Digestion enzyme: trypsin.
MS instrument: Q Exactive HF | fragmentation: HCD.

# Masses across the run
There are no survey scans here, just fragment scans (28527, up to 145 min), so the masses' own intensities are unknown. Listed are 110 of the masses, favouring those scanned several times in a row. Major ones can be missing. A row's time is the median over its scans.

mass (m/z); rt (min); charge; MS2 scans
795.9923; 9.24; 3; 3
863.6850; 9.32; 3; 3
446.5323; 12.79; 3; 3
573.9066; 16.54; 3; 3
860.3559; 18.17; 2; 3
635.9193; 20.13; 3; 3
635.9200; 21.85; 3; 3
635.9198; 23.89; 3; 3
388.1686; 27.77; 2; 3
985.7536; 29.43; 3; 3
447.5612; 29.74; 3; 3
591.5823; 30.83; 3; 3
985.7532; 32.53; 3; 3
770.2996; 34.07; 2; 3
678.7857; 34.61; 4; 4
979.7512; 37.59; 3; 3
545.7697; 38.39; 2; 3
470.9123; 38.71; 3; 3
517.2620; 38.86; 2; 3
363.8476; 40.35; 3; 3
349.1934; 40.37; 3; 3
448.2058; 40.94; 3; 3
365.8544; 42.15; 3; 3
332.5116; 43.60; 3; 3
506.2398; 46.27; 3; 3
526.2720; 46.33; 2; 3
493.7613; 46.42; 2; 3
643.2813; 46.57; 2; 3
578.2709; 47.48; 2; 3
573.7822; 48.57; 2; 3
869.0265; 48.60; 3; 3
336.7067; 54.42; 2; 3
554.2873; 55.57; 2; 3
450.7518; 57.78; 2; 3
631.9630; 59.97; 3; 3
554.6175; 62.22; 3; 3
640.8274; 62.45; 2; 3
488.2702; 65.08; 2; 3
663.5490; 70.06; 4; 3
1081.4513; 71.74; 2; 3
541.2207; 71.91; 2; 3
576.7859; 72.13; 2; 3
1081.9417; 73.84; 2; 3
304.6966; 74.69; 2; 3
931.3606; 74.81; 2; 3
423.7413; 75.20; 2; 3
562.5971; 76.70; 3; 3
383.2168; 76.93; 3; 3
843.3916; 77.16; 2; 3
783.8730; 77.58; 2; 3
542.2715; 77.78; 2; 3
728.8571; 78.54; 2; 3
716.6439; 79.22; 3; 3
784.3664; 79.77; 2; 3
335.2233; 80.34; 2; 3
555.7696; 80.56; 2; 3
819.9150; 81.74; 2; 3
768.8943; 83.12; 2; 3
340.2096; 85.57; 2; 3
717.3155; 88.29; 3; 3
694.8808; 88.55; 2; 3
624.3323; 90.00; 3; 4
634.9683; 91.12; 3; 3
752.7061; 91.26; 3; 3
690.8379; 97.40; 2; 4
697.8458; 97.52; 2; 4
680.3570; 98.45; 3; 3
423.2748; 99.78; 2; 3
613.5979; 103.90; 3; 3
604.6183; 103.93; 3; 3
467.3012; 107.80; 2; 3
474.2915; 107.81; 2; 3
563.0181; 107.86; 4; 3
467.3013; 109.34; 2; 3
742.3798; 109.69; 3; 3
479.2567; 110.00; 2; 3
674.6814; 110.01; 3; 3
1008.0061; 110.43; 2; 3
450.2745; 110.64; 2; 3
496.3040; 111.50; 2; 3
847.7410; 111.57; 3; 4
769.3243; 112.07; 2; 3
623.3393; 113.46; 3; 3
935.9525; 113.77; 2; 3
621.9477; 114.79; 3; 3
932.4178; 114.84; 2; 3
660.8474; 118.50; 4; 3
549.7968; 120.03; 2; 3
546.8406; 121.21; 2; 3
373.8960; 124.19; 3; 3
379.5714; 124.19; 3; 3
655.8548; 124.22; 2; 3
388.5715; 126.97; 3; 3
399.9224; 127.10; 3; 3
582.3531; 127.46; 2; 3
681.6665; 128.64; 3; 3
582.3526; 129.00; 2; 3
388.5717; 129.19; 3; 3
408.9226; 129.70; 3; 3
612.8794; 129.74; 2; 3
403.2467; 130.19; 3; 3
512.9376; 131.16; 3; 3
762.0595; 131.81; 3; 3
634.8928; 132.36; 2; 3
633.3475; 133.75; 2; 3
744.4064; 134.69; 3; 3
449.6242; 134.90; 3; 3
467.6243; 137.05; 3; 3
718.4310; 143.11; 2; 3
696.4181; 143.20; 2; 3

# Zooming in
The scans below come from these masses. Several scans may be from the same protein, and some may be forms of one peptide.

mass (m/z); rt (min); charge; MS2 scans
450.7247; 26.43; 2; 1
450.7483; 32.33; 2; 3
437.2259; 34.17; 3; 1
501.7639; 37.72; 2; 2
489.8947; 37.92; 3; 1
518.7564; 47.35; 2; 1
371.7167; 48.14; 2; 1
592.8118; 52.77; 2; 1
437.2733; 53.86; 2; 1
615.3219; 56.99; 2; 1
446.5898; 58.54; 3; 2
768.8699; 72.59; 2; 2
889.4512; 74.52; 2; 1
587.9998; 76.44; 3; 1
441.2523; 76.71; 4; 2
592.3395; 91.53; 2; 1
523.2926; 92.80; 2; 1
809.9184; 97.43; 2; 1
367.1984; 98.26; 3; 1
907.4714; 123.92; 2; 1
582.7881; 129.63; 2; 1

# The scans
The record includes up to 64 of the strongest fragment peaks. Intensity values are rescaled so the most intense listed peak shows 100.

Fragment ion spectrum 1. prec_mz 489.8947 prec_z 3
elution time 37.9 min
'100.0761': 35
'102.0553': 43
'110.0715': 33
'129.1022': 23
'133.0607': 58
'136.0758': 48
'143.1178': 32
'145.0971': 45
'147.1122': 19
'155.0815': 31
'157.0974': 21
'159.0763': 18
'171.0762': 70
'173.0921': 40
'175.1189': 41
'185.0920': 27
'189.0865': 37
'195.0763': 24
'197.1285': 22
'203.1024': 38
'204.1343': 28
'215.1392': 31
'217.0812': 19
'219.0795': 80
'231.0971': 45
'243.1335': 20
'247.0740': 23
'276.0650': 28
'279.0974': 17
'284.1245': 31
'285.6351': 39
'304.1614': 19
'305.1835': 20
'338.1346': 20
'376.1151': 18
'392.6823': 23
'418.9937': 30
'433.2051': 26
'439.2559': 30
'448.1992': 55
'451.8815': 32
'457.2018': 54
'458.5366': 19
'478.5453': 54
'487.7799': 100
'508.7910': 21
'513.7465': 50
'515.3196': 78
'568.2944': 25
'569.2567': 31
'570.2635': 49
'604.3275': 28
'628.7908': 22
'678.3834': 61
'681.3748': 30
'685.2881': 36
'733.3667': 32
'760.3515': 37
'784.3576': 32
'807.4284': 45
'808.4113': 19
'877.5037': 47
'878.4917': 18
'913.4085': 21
Assigned peaks: y1 +R (175.1189), y2 +E (304.1614), y3 +E (433.2051), y4 +H (570.2635), y4^2+ (285.6351), y5 +D (685.2881), y6 +V (784.3576), y6^2+ (392.6823), y7 +E (913.4085), y7^2+ (457.2018), y8^2+ +I (513.7465), y10^2+ +TE (628.7908), y11^3+ +P (451.8815), y7-H2O^2+ (448.1992), y9-H2O^2+ (569.2567), b2-NH3 (195.0763), immonium E (102.0553), immonium H (110.0715)
Peptide matches:
* NPTEIEVDHEER: 0.99

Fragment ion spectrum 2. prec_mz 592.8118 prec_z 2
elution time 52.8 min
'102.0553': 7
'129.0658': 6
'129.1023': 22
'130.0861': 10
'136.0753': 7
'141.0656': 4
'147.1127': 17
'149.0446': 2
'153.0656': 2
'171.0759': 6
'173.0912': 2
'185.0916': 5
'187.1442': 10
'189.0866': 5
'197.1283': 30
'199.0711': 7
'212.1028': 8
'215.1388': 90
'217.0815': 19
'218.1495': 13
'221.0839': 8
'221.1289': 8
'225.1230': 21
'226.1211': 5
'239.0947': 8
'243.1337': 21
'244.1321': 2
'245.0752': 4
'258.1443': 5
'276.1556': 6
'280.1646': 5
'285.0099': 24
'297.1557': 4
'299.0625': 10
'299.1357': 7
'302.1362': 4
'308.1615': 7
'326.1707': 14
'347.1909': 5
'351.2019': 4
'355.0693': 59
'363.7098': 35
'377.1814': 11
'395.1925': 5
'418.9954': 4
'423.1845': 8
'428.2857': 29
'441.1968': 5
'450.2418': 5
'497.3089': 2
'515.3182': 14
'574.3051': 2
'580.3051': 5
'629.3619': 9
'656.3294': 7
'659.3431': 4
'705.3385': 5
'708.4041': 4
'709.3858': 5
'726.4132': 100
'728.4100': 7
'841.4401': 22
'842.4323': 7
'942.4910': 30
Assigned peaks: y1 +K (147.1127), y2 +A (218.1495), y4 +PL (428.2857), y5 +S (515.3182), y6 +N (629.3619), y7 +P (726.4132), y7^2+ (363.7098), y8 +D (841.4401), y9 +T (942.4910), b2 +EL (243.1337), y1-H2O (129.1023), y1-NH3 (130.0861), y5-H2O (497.3089), y7-H2O (708.4041), y7-NH3 (709.3858), b2-H2O (225.1230), b3-H2O (326.1707), b4-H2O (441.1968), a1 (102.0553), a2 (215.1388), int. SP (185.0916), int. TD-CO (189.0866), int. TD-H2O (199.0711), int. PN (212.1028), int. TD (217.0815), int. PNS (299.1357), int. PNSPLA (580.3051)
Peptide matches:
* ELTDPNSPLAK: 0.99

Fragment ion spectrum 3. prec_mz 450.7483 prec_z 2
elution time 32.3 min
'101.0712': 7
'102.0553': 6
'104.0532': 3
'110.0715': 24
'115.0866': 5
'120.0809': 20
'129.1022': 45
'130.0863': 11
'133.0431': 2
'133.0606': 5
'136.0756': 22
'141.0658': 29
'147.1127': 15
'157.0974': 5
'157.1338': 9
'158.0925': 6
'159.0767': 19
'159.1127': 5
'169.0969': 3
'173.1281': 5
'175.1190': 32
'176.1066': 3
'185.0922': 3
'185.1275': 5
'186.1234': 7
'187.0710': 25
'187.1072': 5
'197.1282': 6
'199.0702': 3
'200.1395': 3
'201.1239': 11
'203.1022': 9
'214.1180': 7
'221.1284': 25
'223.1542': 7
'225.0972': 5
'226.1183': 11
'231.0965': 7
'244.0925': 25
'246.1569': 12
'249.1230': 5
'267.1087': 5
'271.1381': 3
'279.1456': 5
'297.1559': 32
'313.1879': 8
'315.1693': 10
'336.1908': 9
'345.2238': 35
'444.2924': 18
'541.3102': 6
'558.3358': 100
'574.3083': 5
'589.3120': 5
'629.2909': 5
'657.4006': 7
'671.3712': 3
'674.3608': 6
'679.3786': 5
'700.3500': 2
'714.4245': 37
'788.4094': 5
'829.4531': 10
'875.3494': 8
Assigned peaks: y1 +R (175.1190), y2 +A (246.1569), y3 +V (345.2238), y4 +V (444.2924), y5 +N (558.3358), y6 +V (657.4006), y7 +G (714.4245), y8 +D (829.4531), b2 +AD (187.0710), b3 +G (244.0925), y1-NH3 (158.0925), y5-NH3 (541.3102), a2 (159.0767), int. GV-CO (129.1022), int. GV (157.0974), int. VN-CO (186.1234), int. VN (214.1180), int. GVN (271.1381), int. VNV (313.1879)
Peptide matches:
* ADGVNVVAR: 0.99

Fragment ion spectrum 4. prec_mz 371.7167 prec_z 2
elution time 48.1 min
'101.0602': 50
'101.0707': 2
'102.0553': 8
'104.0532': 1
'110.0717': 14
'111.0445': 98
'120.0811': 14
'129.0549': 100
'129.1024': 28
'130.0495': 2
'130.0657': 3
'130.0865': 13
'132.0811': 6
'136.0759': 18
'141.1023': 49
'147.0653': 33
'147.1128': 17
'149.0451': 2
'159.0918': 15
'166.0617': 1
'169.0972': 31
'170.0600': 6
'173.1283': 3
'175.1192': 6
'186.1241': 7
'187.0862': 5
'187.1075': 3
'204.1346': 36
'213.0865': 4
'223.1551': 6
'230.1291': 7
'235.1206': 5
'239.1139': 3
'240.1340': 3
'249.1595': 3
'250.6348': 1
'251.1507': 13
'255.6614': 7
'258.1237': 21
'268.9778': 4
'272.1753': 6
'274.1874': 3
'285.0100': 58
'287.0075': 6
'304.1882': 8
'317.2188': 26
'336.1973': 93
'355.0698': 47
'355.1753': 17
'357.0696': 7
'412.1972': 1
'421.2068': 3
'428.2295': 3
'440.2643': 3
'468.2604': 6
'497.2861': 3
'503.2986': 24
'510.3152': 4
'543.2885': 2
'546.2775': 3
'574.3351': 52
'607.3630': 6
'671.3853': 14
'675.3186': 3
Assigned peaks: y1 +K (147.1128), y2 +G (204.1346), y3 +I (317.2188), y4 +W (503.2986), y5 +A (574.3351), y6 +P (671.3853), y6^2+ (336.1973), b2 +AP (169.0972), b3 +A (240.1340), y1-H2O (129.1024), y1-NH3 (130.0865), y2-H2O (186.1241), y2-NH3 (187.1075), a2 (141.1023), int. PAW (355.1753), int. AWIG (428.2295), int. PAWI (468.2604), immonium W (159.0918)
Peptide matches:
* APAWIGK: 0.99

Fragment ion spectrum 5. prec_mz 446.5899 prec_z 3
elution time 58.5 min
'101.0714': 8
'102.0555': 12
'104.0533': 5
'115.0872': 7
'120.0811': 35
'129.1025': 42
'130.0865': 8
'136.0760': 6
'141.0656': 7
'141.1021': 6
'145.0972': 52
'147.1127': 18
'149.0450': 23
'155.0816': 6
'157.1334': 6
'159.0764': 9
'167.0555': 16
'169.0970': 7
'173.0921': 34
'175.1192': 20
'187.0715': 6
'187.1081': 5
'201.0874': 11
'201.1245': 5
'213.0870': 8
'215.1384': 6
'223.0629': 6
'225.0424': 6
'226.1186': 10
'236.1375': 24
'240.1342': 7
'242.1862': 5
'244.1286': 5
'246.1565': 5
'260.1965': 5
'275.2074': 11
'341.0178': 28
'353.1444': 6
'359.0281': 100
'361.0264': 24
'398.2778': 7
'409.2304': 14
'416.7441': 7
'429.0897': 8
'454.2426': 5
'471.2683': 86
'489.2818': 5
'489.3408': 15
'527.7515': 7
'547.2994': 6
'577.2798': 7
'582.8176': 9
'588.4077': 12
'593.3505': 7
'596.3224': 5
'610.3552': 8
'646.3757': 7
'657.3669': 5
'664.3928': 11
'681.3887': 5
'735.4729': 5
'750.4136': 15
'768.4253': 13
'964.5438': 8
Assigned peaks: y1 +R (175.1192), y2 +A (246.1565), y4 +PQ (471.2683), y4^2+ (236.1375), y6 +SV (657.3669), b2 +KI (242.1862), b4 +GV (398.2778), b6 +PD (610.3552), b7 +A (681.3887), b8 +S (768.4253), b10 +VP (964.5438), y4-NH3 (454.2426), y12-H2O^2+ (596.3224), b3-H2O^2+ (141.1021), b8-H2O (750.4136), immonium Q (101.0714)
Peptide matches:
* KIGVPDASVPQAR: 0.99
Probable co-eluting peptide: TAAENDFVTLKK (3+), giving y1 (147.1127), b2 (173.0921), b3 (244.1286), y2 (275.2074), y4 (489.3408), y5 (588.4077), y6 (735.4729)

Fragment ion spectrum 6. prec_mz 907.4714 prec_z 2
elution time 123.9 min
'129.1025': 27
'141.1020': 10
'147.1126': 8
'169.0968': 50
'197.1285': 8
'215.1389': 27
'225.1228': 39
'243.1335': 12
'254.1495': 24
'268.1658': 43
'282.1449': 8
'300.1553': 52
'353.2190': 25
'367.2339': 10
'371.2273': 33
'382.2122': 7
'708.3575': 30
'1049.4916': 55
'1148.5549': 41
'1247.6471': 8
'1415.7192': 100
Assigned peaks: y1 +K (147.1126), y10 (1049.4916), y11 +V (1148.5549), y14 +PAV (1415.7192), y14^2+ (708.3575), b2 +EL (243.1335), b3 +G (300.1553), y1-H2O (129.1025), b2-H2O (225.1228), b3-H2O (282.1449), a2 (215.1389), int. PA-CO (141.1020), int. PA (169.0968), int. VP (197.1285), int. GVP (254.1495), int. VPA (268.1658), int. LGVP (367.2339)
Peptide matches:
* ELGVPAVVGC[+57.0215]GDATDLLK: 0.90

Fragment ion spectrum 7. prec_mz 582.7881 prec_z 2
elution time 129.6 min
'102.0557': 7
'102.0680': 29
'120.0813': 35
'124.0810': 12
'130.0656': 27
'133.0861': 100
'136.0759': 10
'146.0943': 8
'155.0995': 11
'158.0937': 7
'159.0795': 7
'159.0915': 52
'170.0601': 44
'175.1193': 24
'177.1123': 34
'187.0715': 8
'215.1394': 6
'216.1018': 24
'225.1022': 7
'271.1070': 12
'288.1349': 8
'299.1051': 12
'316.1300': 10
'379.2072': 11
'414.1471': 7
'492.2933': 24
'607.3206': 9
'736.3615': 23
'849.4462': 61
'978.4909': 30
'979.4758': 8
Assigned peaks: y1 +R (175.1193), y3 +GF (379.2072), y4 +L (492.2933), y5 +D (607.3206), y6 +E (736.3615), y7 +L (849.4462), y8 +E (978.4909), b2 +WE (316.1300), y1-NH3 (158.0937), a2 (288.1349), immonium E (102.0557), immonium F (120.0813), immonium W (159.0915)
Peptide matches:
* WELEDLGFR: 0.99

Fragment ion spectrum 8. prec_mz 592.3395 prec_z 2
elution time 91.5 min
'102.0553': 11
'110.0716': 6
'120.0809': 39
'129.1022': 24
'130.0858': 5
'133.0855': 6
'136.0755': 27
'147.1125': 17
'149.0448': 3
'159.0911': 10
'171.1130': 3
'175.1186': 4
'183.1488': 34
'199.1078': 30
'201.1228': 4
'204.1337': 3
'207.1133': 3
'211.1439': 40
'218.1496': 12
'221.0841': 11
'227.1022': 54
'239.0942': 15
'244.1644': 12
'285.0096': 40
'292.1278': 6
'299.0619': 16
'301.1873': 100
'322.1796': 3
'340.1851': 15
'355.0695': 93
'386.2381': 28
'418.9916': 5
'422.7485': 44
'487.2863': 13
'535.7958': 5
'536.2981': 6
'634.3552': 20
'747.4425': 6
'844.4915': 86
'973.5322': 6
Assigned peaks: y1 +K (147.1125), y2 +A (218.1496), y4 +PA (386.2381), y5 +T (487.2863), y6 +F (634.3552), y7 +I (747.4425), y8 +P (844.4915), y8^2+ (422.7485), y9 +E (973.5322), y10^2+ +P (535.7958), b2 +LP (211.1439), b3 +E (340.1851), y1-H2O (129.1022), y1-NH3 (130.0858), y2-NH3 (201.1228), a2 (183.1488), int. TP-CO (171.1130), int. TP (199.1078), int. PE (227.1022), immonium E (102.0553), immonium F (120.0809), y10^2+ isotope (536.2981)
Peptide matches:
* LPEPIFTPAAK: 0.99

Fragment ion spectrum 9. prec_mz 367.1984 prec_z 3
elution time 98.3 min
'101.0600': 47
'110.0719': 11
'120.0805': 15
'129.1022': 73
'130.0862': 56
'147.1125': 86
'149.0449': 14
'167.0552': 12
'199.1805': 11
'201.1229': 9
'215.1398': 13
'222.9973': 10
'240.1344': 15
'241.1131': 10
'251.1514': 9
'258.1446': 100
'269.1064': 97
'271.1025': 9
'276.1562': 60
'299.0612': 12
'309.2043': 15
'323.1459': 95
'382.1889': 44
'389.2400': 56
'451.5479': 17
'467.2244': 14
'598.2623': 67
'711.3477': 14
Assigned peaks: y1 +K (147.1125), y2 +E (276.1562), y3 +I (389.2400), b2 +MH (269.1064), b3 +L (382.1889), b5 +TD (598.2623), b6 +L (711.3477), y1-H2O (129.1022), y1-NH3 (130.0862), y2-H2O (258.1446), a2 (241.1131), int. LT (215.1398), int. HL (251.1514), int. HLTD (467.2244), immonium H (110.0719)
Peptide matches:
* MHLTDLIEK: 0.99

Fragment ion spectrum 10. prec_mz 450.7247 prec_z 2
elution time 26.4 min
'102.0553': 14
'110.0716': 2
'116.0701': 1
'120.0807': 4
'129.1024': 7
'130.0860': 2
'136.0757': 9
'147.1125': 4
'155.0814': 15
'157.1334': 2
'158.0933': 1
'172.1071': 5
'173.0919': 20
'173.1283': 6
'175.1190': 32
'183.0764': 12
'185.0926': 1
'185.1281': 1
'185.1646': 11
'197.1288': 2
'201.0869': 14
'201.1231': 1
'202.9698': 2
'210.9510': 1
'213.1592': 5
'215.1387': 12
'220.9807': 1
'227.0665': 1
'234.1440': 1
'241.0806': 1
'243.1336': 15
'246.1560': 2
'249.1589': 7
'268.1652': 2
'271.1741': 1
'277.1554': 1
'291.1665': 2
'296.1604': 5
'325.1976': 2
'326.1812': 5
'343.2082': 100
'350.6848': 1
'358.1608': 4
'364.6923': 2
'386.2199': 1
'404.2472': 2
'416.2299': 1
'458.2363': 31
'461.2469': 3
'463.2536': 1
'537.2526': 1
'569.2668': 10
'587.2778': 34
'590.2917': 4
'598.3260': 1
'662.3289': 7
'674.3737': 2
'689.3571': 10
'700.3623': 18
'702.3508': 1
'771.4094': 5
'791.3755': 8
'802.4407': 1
Assigned peaks: y1 +R (175.1190), y2 +A (246.1560), y3 +P (343.2082), y4 +D (458.2363), y5 +E (587.2778), y6 +L (700.3623), y6^2+ (350.6848), b2 +EA (201.0869), y1-NH3 (158.0933), y3-H2O (325.1976), y3-NH3 (326.1812), y5-H2O (569.2668), b2-H2O (183.0764), b3-H2O (296.1604), a1 (102.0553), a2 (173.0919), int. AL-CO (157.1334), int. AL (185.1281), int. LE-CO (215.1387), int. LE (243.1336), int. LED (358.1608)
Peptide matches:
* EALEDPAR: 0.99

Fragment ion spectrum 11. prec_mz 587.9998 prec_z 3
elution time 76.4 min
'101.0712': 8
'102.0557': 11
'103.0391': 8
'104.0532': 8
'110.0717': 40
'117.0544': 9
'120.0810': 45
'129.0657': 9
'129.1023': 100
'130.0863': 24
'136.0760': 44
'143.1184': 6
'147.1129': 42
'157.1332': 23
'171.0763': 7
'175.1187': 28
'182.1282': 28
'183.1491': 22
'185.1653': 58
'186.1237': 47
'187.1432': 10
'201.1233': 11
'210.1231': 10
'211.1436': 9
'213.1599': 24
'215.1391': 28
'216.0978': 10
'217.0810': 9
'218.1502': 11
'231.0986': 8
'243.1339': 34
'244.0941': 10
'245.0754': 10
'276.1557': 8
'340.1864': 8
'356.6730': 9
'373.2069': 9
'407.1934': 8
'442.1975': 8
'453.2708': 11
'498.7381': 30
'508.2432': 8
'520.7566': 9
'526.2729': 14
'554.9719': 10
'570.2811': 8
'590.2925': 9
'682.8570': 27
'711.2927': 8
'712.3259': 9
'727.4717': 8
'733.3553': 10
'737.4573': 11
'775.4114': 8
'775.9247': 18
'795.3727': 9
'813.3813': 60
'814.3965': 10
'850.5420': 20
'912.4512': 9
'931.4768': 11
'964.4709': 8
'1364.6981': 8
Assigned peaks: y1 +K (147.1129), y4 +HQN (526.2729), y6 +AD (712.3259), y6^2+ (356.6730), y7 +T (813.3813), y7^2+ (407.1934), y8 +V (912.4512), y12 (1364.6981), y12^2+ (682.8570), y14^2+ +GK (775.4114), y15^3+ +L (554.9719), b2 +VL (213.1599), b7 (737.4573), b8 +L (850.5420), y1-H2O (129.1023), y1-NH3 (130.0863), y7-H2O (795.3727), a2 (185.1653), int. PIE (340.1864), int. PIEL (453.2708), immonium Q (101.0712), immonium E (102.0557), immonium H (110.0717)
Peptide matches:
* VLGKPIELVTADHQNK: 0.99

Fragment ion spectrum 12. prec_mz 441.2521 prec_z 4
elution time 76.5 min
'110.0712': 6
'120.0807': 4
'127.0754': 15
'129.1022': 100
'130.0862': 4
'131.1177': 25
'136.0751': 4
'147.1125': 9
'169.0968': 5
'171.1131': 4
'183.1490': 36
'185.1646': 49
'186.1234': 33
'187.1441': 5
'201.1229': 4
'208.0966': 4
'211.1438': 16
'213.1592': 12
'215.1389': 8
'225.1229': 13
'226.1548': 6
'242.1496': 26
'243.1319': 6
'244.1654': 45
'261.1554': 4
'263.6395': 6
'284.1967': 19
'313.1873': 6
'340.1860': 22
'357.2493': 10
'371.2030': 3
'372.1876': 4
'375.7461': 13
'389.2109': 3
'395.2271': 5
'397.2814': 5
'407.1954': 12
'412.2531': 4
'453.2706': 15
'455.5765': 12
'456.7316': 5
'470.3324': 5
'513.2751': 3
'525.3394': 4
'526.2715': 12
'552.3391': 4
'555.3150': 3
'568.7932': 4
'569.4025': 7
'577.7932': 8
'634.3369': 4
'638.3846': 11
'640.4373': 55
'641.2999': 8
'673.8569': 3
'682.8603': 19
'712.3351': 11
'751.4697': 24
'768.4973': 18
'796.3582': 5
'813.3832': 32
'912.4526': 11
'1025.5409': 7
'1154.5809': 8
Same neutral mass as scan 11, in a different charge state and at about the same time. The peaks in common include that scan's b2, y1, y4, y6, y7, y7^2+, y8 and y12^2+.
Assigned peaks: y1 +K (147.1125), y2 +N (261.1554), y3 +Q (389.2109), y4 +H (526.2715), y4^2+ (263.6395), y5 +D (641.2999), y6 +A (712.3351), y7 +T (813.3832), y7^2+ (407.1954), y8 +V (912.4526), y8^2+ (456.7316), y9 +L (1025.5409), y9^2+ (513.2751), y10 +E (1154.5809), y10^2+ (577.7932), y11^2+ +I (634.3369), y12^2+ +P (682.8603), y12^3+ (455.5765), b2 +VL (213.1592), y1-H2O (129.1022), y1-NH3 (130.0862), y3-H2O (371.2030), y3-NH3 (372.1876), y7-NH3 (796.3582), y10-H2O^2+ (568.7932), y12-H2O^2+ (673.8569), b11-H2O^2+ (552.3391), a2 (185.1646), int. PIE (340.1860), int. PIEL (453.2706), immonium H (110.0712)
Peptide matches:
* VLGKPIELVTADHQNK: 0.99

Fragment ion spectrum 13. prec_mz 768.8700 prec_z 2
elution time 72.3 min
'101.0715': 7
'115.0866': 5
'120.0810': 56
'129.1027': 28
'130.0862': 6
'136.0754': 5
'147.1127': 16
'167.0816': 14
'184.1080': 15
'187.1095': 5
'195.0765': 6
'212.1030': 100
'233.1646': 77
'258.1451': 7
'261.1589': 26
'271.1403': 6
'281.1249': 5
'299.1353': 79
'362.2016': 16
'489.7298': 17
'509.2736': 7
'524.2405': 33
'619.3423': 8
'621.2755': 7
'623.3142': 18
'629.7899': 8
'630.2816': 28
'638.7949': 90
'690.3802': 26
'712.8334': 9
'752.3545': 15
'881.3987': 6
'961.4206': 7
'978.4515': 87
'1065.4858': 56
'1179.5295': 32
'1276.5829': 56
Assigned peaks: y1 +K (147.1127), y3 +SQ (362.2016), y4 +F (509.2736), y5 +N (623.3142), y6 +E (752.3545), y7 +E (881.3987), y8 +P (978.4515), y8^2+ (489.7298), y9 +S (1065.4858), y10 +N (1179.5295), y11 +P (1276.5829), y11^2+ (638.7949), b2 +IF (261.1589), y1-H2O (129.1027), y1-NH3 (130.0862), y2-NH3 (258.1451), y8-NH3 (961.4206), y9-H2O^2+ (524.2405), y11-H2O^2+ (629.7899), y11-NH3^2+ (630.2816), a2 (233.1646), int. PN-CO (184.1080), int. PN (212.1030), int. PNS-H2O (281.1249), int. PNS (299.1353), immonium Q (101.0715), immonium F (120.0810)
Peptide matches:
* IFPNSPEENFSQK: 0.99

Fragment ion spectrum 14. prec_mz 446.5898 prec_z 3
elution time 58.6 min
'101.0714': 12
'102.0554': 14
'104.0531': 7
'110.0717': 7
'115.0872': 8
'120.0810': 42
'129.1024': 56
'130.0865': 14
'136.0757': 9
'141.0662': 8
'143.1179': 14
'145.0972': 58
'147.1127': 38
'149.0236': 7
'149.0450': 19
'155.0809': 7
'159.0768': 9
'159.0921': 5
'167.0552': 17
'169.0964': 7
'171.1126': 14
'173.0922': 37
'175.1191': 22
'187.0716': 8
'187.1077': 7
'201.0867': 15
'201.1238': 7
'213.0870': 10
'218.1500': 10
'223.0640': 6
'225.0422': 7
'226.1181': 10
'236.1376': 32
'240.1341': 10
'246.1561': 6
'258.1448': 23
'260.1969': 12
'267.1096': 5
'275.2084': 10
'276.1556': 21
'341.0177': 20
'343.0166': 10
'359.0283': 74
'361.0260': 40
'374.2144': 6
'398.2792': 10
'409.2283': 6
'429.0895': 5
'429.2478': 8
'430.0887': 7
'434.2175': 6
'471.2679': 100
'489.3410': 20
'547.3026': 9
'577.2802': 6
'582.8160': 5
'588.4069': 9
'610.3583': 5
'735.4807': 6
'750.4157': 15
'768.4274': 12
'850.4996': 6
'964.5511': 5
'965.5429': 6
Same precursor as scan 5 and at about the same time. Recurring here: scan 5's b4, b6, b8, b10, y1, y2, y4 and y4^2+.
Assigned peaks: y1 +R (175.1191), y2 +A (246.1561), y3 +Q (374.2144), y4 +P (471.2679), y4^2+ (236.1376), b4 (398.2792), b6 +PD (610.3583), b8 +AS (768.4274), b10 +VP (964.5511), b8-H2O (750.4157), int. ASV-H2O (240.1341), int. ASV (258.1448), immonium Q (101.0714)
Peptide matches:
* KIGVPDASVPQAR: 0.99
Probable co-eluting peptide: TAAENDFVTLKK (3+), giving y1 (147.1127), b2 (173.0922), y2 (275.2084), y4 (489.3410), y5 (588.4069), y6 (735.4807), y7 (850.4996)

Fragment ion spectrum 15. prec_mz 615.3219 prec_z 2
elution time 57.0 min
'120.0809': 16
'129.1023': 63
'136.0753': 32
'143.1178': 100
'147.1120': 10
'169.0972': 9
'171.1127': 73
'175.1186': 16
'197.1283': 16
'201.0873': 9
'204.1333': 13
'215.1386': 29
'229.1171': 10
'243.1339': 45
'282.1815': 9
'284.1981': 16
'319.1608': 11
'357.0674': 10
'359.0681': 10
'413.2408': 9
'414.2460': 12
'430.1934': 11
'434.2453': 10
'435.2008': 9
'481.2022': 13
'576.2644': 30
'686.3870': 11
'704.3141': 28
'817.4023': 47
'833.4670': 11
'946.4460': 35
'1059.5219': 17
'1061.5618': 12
Assigned peaks: y1 +K (147.1120), y2 +G (204.1333), y3 +D (319.1608), y5 +EQ (576.2644), y6 +Q (704.3141), y7 +L (817.4023), y8 +E (946.4460), y9 +L (1059.5219), b2 +AV (171.1127), b3 +L (284.1981), b4 +E (413.2408), y1-H2O (129.1023), y4-NH3 (430.1934), a2 (143.1178), int. LE-CO (215.1386), int. LE (243.1339)
Peptide matches:
* AVLELQEQDGK: 0.99

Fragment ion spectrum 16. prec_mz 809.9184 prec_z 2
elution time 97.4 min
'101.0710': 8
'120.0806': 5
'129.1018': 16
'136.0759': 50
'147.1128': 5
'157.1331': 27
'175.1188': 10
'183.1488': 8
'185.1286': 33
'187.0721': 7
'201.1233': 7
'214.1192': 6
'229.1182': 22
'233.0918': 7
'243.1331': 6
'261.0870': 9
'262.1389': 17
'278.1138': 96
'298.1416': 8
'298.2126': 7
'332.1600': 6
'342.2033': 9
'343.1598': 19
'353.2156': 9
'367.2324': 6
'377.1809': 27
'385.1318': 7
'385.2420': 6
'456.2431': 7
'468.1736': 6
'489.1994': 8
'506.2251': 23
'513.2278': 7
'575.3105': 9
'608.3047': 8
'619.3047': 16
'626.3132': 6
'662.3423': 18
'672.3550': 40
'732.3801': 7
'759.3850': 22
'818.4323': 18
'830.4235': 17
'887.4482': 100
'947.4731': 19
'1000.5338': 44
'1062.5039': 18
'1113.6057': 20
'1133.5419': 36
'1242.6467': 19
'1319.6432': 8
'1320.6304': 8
Assigned peaks: y1 +K (147.1128), y2 +D (262.1389), y5 +EAI (575.3105), y6 +P (672.3550), y7 +S (759.3850), y8 +A (830.4235), y9 +G (887.4482), y10 +I (1000.5338), y11 +L (1113.6057), y12 +E (1242.6467), b2 +YN (278.1138), b3 +V (377.1809), b4 +E (506.2251), b5 +L (619.3047), b6 +I (732.3801), b9 +GAS (947.4731), y1-H2O (129.1018), b2-NH3 (261.0870), b4-NH3 (489.1994), int. AI-CO (157.1331), int. AI (185.1286), int. VE-CO (201.1233), int. NV (214.1192), int. VE (229.1182), int. EL (243.1331), int. PEA (298.1416), int. VEL (342.2033), int. NVE (343.1598), int. NVEL (456.2431), immonium Y (136.0759)
Peptide matches:
* YNVELIGASPEAIDK: 0.99

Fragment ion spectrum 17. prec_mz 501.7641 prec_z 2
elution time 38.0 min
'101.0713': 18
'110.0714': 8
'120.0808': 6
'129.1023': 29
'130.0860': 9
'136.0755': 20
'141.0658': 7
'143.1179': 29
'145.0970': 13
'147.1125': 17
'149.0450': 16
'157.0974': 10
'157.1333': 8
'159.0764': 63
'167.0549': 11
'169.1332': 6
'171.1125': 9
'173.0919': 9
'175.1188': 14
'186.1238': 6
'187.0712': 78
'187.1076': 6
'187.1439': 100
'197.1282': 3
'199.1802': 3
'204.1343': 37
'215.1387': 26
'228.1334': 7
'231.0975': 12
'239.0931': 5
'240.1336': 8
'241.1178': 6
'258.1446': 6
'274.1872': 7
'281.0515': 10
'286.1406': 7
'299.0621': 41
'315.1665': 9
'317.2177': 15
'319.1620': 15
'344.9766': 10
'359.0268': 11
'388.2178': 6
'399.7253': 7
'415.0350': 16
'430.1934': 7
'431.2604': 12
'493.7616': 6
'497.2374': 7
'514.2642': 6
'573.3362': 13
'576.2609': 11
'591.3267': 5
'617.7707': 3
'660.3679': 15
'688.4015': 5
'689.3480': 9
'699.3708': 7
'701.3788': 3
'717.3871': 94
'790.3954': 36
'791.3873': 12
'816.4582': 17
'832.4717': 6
Assigned peaks: y1 +K (147.1125), y2 +G (204.1343), y3 +L (317.2177), y4 +N (431.2604), y6 +AA (573.3362), y7 +S (660.3679), y8 +G (717.3871), y9 +V (816.4582), b2 +DA (187.0712), b3 +V (286.1406), b5 +GS (430.1934), y1-H2O (129.1023), y1-NH3 (130.0860), y2-H2O (186.1238), y2-NH3 (187.1076), y9-H2O^2+ (399.7253), a2 (159.0764), a3 (258.1446), int. AVG (228.1334), int. AVGS (315.1665)
Peptide matches:
* DAVGSAANLGK: 0.99

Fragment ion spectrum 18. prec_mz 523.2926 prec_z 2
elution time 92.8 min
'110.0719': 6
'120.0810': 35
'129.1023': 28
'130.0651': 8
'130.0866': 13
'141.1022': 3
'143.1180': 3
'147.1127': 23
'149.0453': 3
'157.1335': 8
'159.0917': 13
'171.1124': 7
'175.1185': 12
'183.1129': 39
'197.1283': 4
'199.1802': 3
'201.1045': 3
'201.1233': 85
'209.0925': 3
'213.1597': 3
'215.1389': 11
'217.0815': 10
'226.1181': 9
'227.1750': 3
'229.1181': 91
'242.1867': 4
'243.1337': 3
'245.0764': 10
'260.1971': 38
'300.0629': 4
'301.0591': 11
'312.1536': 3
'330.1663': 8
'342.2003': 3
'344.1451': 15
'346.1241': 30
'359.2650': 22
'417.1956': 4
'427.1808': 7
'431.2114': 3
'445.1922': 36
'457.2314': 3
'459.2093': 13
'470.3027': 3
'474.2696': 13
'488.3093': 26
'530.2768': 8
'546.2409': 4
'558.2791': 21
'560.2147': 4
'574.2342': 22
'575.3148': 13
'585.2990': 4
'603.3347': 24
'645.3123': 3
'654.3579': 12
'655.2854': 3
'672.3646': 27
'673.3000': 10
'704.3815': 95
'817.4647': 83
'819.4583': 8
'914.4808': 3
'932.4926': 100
Assigned peaks: y1 +K (147.1127), y2 +L (260.1971), y3 +V (359.2650), y4 +E (488.3093), y5 +D (603.3347), y6 +T (704.3815), y7 +I (817.4647), y8 +D (932.4926), b2 +ID (229.1181), b3 +I (342.2003), b5 +TD (558.2791), y1-H2O (129.1023), y1-NH3 (130.0866), y2-H2O (242.1867), y8-H2O (914.4808), a2 (201.1233), int. IT-H2O (197.1283), int. VL (213.1597), int. IT (215.1389), int. TD (217.0815), int. DE (245.0764), int. DIT-H2O (312.1536), int. DIT (330.1663), int. DEV (344.1451), int. TDE (346.1241), int. DITD (445.1922), int. DEVL (457.2314), int. ITDE (459.2093)
Peptide matches:
* IDITDEVLK: 0.99

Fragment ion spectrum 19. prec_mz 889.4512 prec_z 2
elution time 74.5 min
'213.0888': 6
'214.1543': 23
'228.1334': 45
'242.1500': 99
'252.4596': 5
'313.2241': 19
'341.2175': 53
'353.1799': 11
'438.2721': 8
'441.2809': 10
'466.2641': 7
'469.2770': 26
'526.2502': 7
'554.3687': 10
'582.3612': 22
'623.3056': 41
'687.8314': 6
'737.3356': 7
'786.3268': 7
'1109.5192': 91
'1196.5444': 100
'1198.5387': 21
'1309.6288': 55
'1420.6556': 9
Assigned peaks: y4 (526.2502), y5 +P (623.3056), y10 (1109.5192), y11 +S (1196.5444), y12 +I (1309.6288), b3 +AGI (242.1500), b4 +V (341.2175), b5 +Q (469.2770), b6 +I (582.3612), y13-NH3 (1420.6556), a3 (214.1543), a4 (313.2241), a5 (441.2809), a6 (554.3687), int. PD (213.0888), int. VQ (228.1334)
Peptide matches:
* AGIVQISPSSTNPDYTK: 0.99

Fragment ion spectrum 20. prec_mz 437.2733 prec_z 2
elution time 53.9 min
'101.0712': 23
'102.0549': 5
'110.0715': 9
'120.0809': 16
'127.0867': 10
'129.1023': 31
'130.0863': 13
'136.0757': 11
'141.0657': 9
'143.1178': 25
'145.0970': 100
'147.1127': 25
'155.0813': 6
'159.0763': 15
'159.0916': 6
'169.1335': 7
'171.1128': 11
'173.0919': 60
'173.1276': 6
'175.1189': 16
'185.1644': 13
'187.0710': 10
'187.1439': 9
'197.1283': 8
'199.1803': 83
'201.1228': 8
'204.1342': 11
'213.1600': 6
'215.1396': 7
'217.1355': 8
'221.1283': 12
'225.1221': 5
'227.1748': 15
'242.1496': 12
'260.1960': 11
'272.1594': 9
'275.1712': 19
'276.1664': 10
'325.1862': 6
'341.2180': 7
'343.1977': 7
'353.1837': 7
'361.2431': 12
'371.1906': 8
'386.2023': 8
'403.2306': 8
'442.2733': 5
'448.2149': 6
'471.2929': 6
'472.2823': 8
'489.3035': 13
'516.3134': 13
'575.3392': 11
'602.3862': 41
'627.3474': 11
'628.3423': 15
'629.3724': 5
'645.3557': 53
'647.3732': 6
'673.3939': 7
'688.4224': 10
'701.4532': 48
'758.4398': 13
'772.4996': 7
Assigned peaks: y1 +K (147.1127), y2 +L (260.1960), y3 +T (361.2431), y4 +Q (489.3035), y5 +L (602.3862), y6 +V (701.4532), y7 +A (772.4996), b2 +TA (173.0919), b3 +V (272.1594), y1-H2O (129.1023), y1-NH3 (130.0863), y4-H2O (471.2929), b2-H2O (155.0813), a2 (145.0970), int. LQT-H2O (325.1862), int. VLQ (341.2180), int. LQT (343.1977), immonium Q (101.0712)
Peptide matches:
* TAVLQTLK: 0.99

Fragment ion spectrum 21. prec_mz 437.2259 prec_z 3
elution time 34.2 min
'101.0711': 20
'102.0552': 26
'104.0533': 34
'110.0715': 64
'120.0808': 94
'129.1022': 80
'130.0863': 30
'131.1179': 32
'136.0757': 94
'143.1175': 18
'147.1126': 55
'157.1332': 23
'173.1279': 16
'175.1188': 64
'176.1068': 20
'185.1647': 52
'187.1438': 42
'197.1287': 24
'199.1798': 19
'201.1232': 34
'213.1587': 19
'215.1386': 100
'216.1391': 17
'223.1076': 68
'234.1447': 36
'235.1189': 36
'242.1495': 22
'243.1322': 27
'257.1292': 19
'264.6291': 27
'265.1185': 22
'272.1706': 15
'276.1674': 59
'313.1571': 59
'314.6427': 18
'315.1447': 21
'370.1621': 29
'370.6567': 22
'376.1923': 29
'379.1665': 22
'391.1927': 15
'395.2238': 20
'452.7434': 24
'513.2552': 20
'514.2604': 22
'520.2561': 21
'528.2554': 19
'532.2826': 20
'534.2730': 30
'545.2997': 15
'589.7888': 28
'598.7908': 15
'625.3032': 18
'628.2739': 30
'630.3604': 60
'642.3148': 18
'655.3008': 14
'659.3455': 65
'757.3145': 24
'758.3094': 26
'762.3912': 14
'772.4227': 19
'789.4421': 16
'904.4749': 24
Assigned peaks: y1 +K (147.1126), y2 +S (234.1447), y7 (789.4421), y7^2+ (395.2238), y8 +D (904.4749), y8^2+ (452.7434), y9^2+ +Y (534.2730), y10^2+ +E (598.7908), b2 +IE (243.1322), y1-H2O (129.1022), y1-NH3 (130.0863), y7-NH3 (772.4227), y10-H2O^2+ (589.7888), a2 (215.1386), immonium Q (101.0711), immonium E (102.0552), immonium Y (136.0757)
Peptide matches:
* IEYDGKQEISK: 0.99

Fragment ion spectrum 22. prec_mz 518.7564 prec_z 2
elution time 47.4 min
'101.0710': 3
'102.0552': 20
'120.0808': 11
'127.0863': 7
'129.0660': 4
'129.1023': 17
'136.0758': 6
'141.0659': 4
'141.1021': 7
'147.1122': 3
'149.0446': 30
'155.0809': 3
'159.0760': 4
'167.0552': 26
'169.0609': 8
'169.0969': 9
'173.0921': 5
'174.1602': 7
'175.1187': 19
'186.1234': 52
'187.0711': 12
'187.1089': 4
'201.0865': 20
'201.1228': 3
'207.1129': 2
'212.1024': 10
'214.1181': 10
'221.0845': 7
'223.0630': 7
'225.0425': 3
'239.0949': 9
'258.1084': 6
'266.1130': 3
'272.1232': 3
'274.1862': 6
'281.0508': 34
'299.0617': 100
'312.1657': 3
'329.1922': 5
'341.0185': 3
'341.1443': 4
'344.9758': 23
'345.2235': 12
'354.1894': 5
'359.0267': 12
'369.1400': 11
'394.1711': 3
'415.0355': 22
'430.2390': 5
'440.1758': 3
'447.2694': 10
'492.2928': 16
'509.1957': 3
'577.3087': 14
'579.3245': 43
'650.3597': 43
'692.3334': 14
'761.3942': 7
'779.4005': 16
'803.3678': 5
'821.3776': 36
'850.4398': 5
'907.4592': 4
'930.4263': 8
Assigned peaks: y1 +R (175.1187), y2 +V (274.1862), y3 +A (345.2235), y4 +F (492.2928), y5 +S (579.3245), y6 +A (650.3597), y7 +E (779.4005), y8 +A (850.4398), y9 +G (907.4592), b2 +EG (187.0711), b3 +A (258.1084), y7-H2O (761.3942), b2-H2O (169.0609), b4-H2O (369.1400), b5-H2O (440.1758), a1 (102.0552), a2 (159.0760), int. AEA (272.1232), immonium F (120.0808)
Peptide matches:
* EGAEASFAVR: 0.99

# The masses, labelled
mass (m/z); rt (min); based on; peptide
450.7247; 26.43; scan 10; EALEDPAR
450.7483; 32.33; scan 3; ADGVNVVAR
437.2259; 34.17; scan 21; IEYDGKQEISK
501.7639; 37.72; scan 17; DAVGSAANLGK
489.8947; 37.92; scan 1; NPTEIEVDHEER
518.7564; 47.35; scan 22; EGAEASFAVR
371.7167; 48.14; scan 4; APAWIGK
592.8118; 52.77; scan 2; ELTDPNSPLAK
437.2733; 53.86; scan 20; TAVLQTLK
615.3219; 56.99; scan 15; AVLELQEQDGK
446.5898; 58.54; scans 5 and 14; KIGVPDASVPQAR
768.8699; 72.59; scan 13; IFPNSPEENFSQK
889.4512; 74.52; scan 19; AGIVQISPSSTNPDYTK
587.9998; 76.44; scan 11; VLGKPIELVTADHQNK
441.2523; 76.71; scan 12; VLGKPIELVTADHQNK
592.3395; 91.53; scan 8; LPEPIFTPAAK
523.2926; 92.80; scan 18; IDITDEVLK
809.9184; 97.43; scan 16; YNVELIGASPEAIDK
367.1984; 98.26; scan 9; MHLTDLIEK
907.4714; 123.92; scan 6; ELGVPAVVGC[+57.0215]GDATDLLK
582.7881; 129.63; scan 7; WELEDLGFR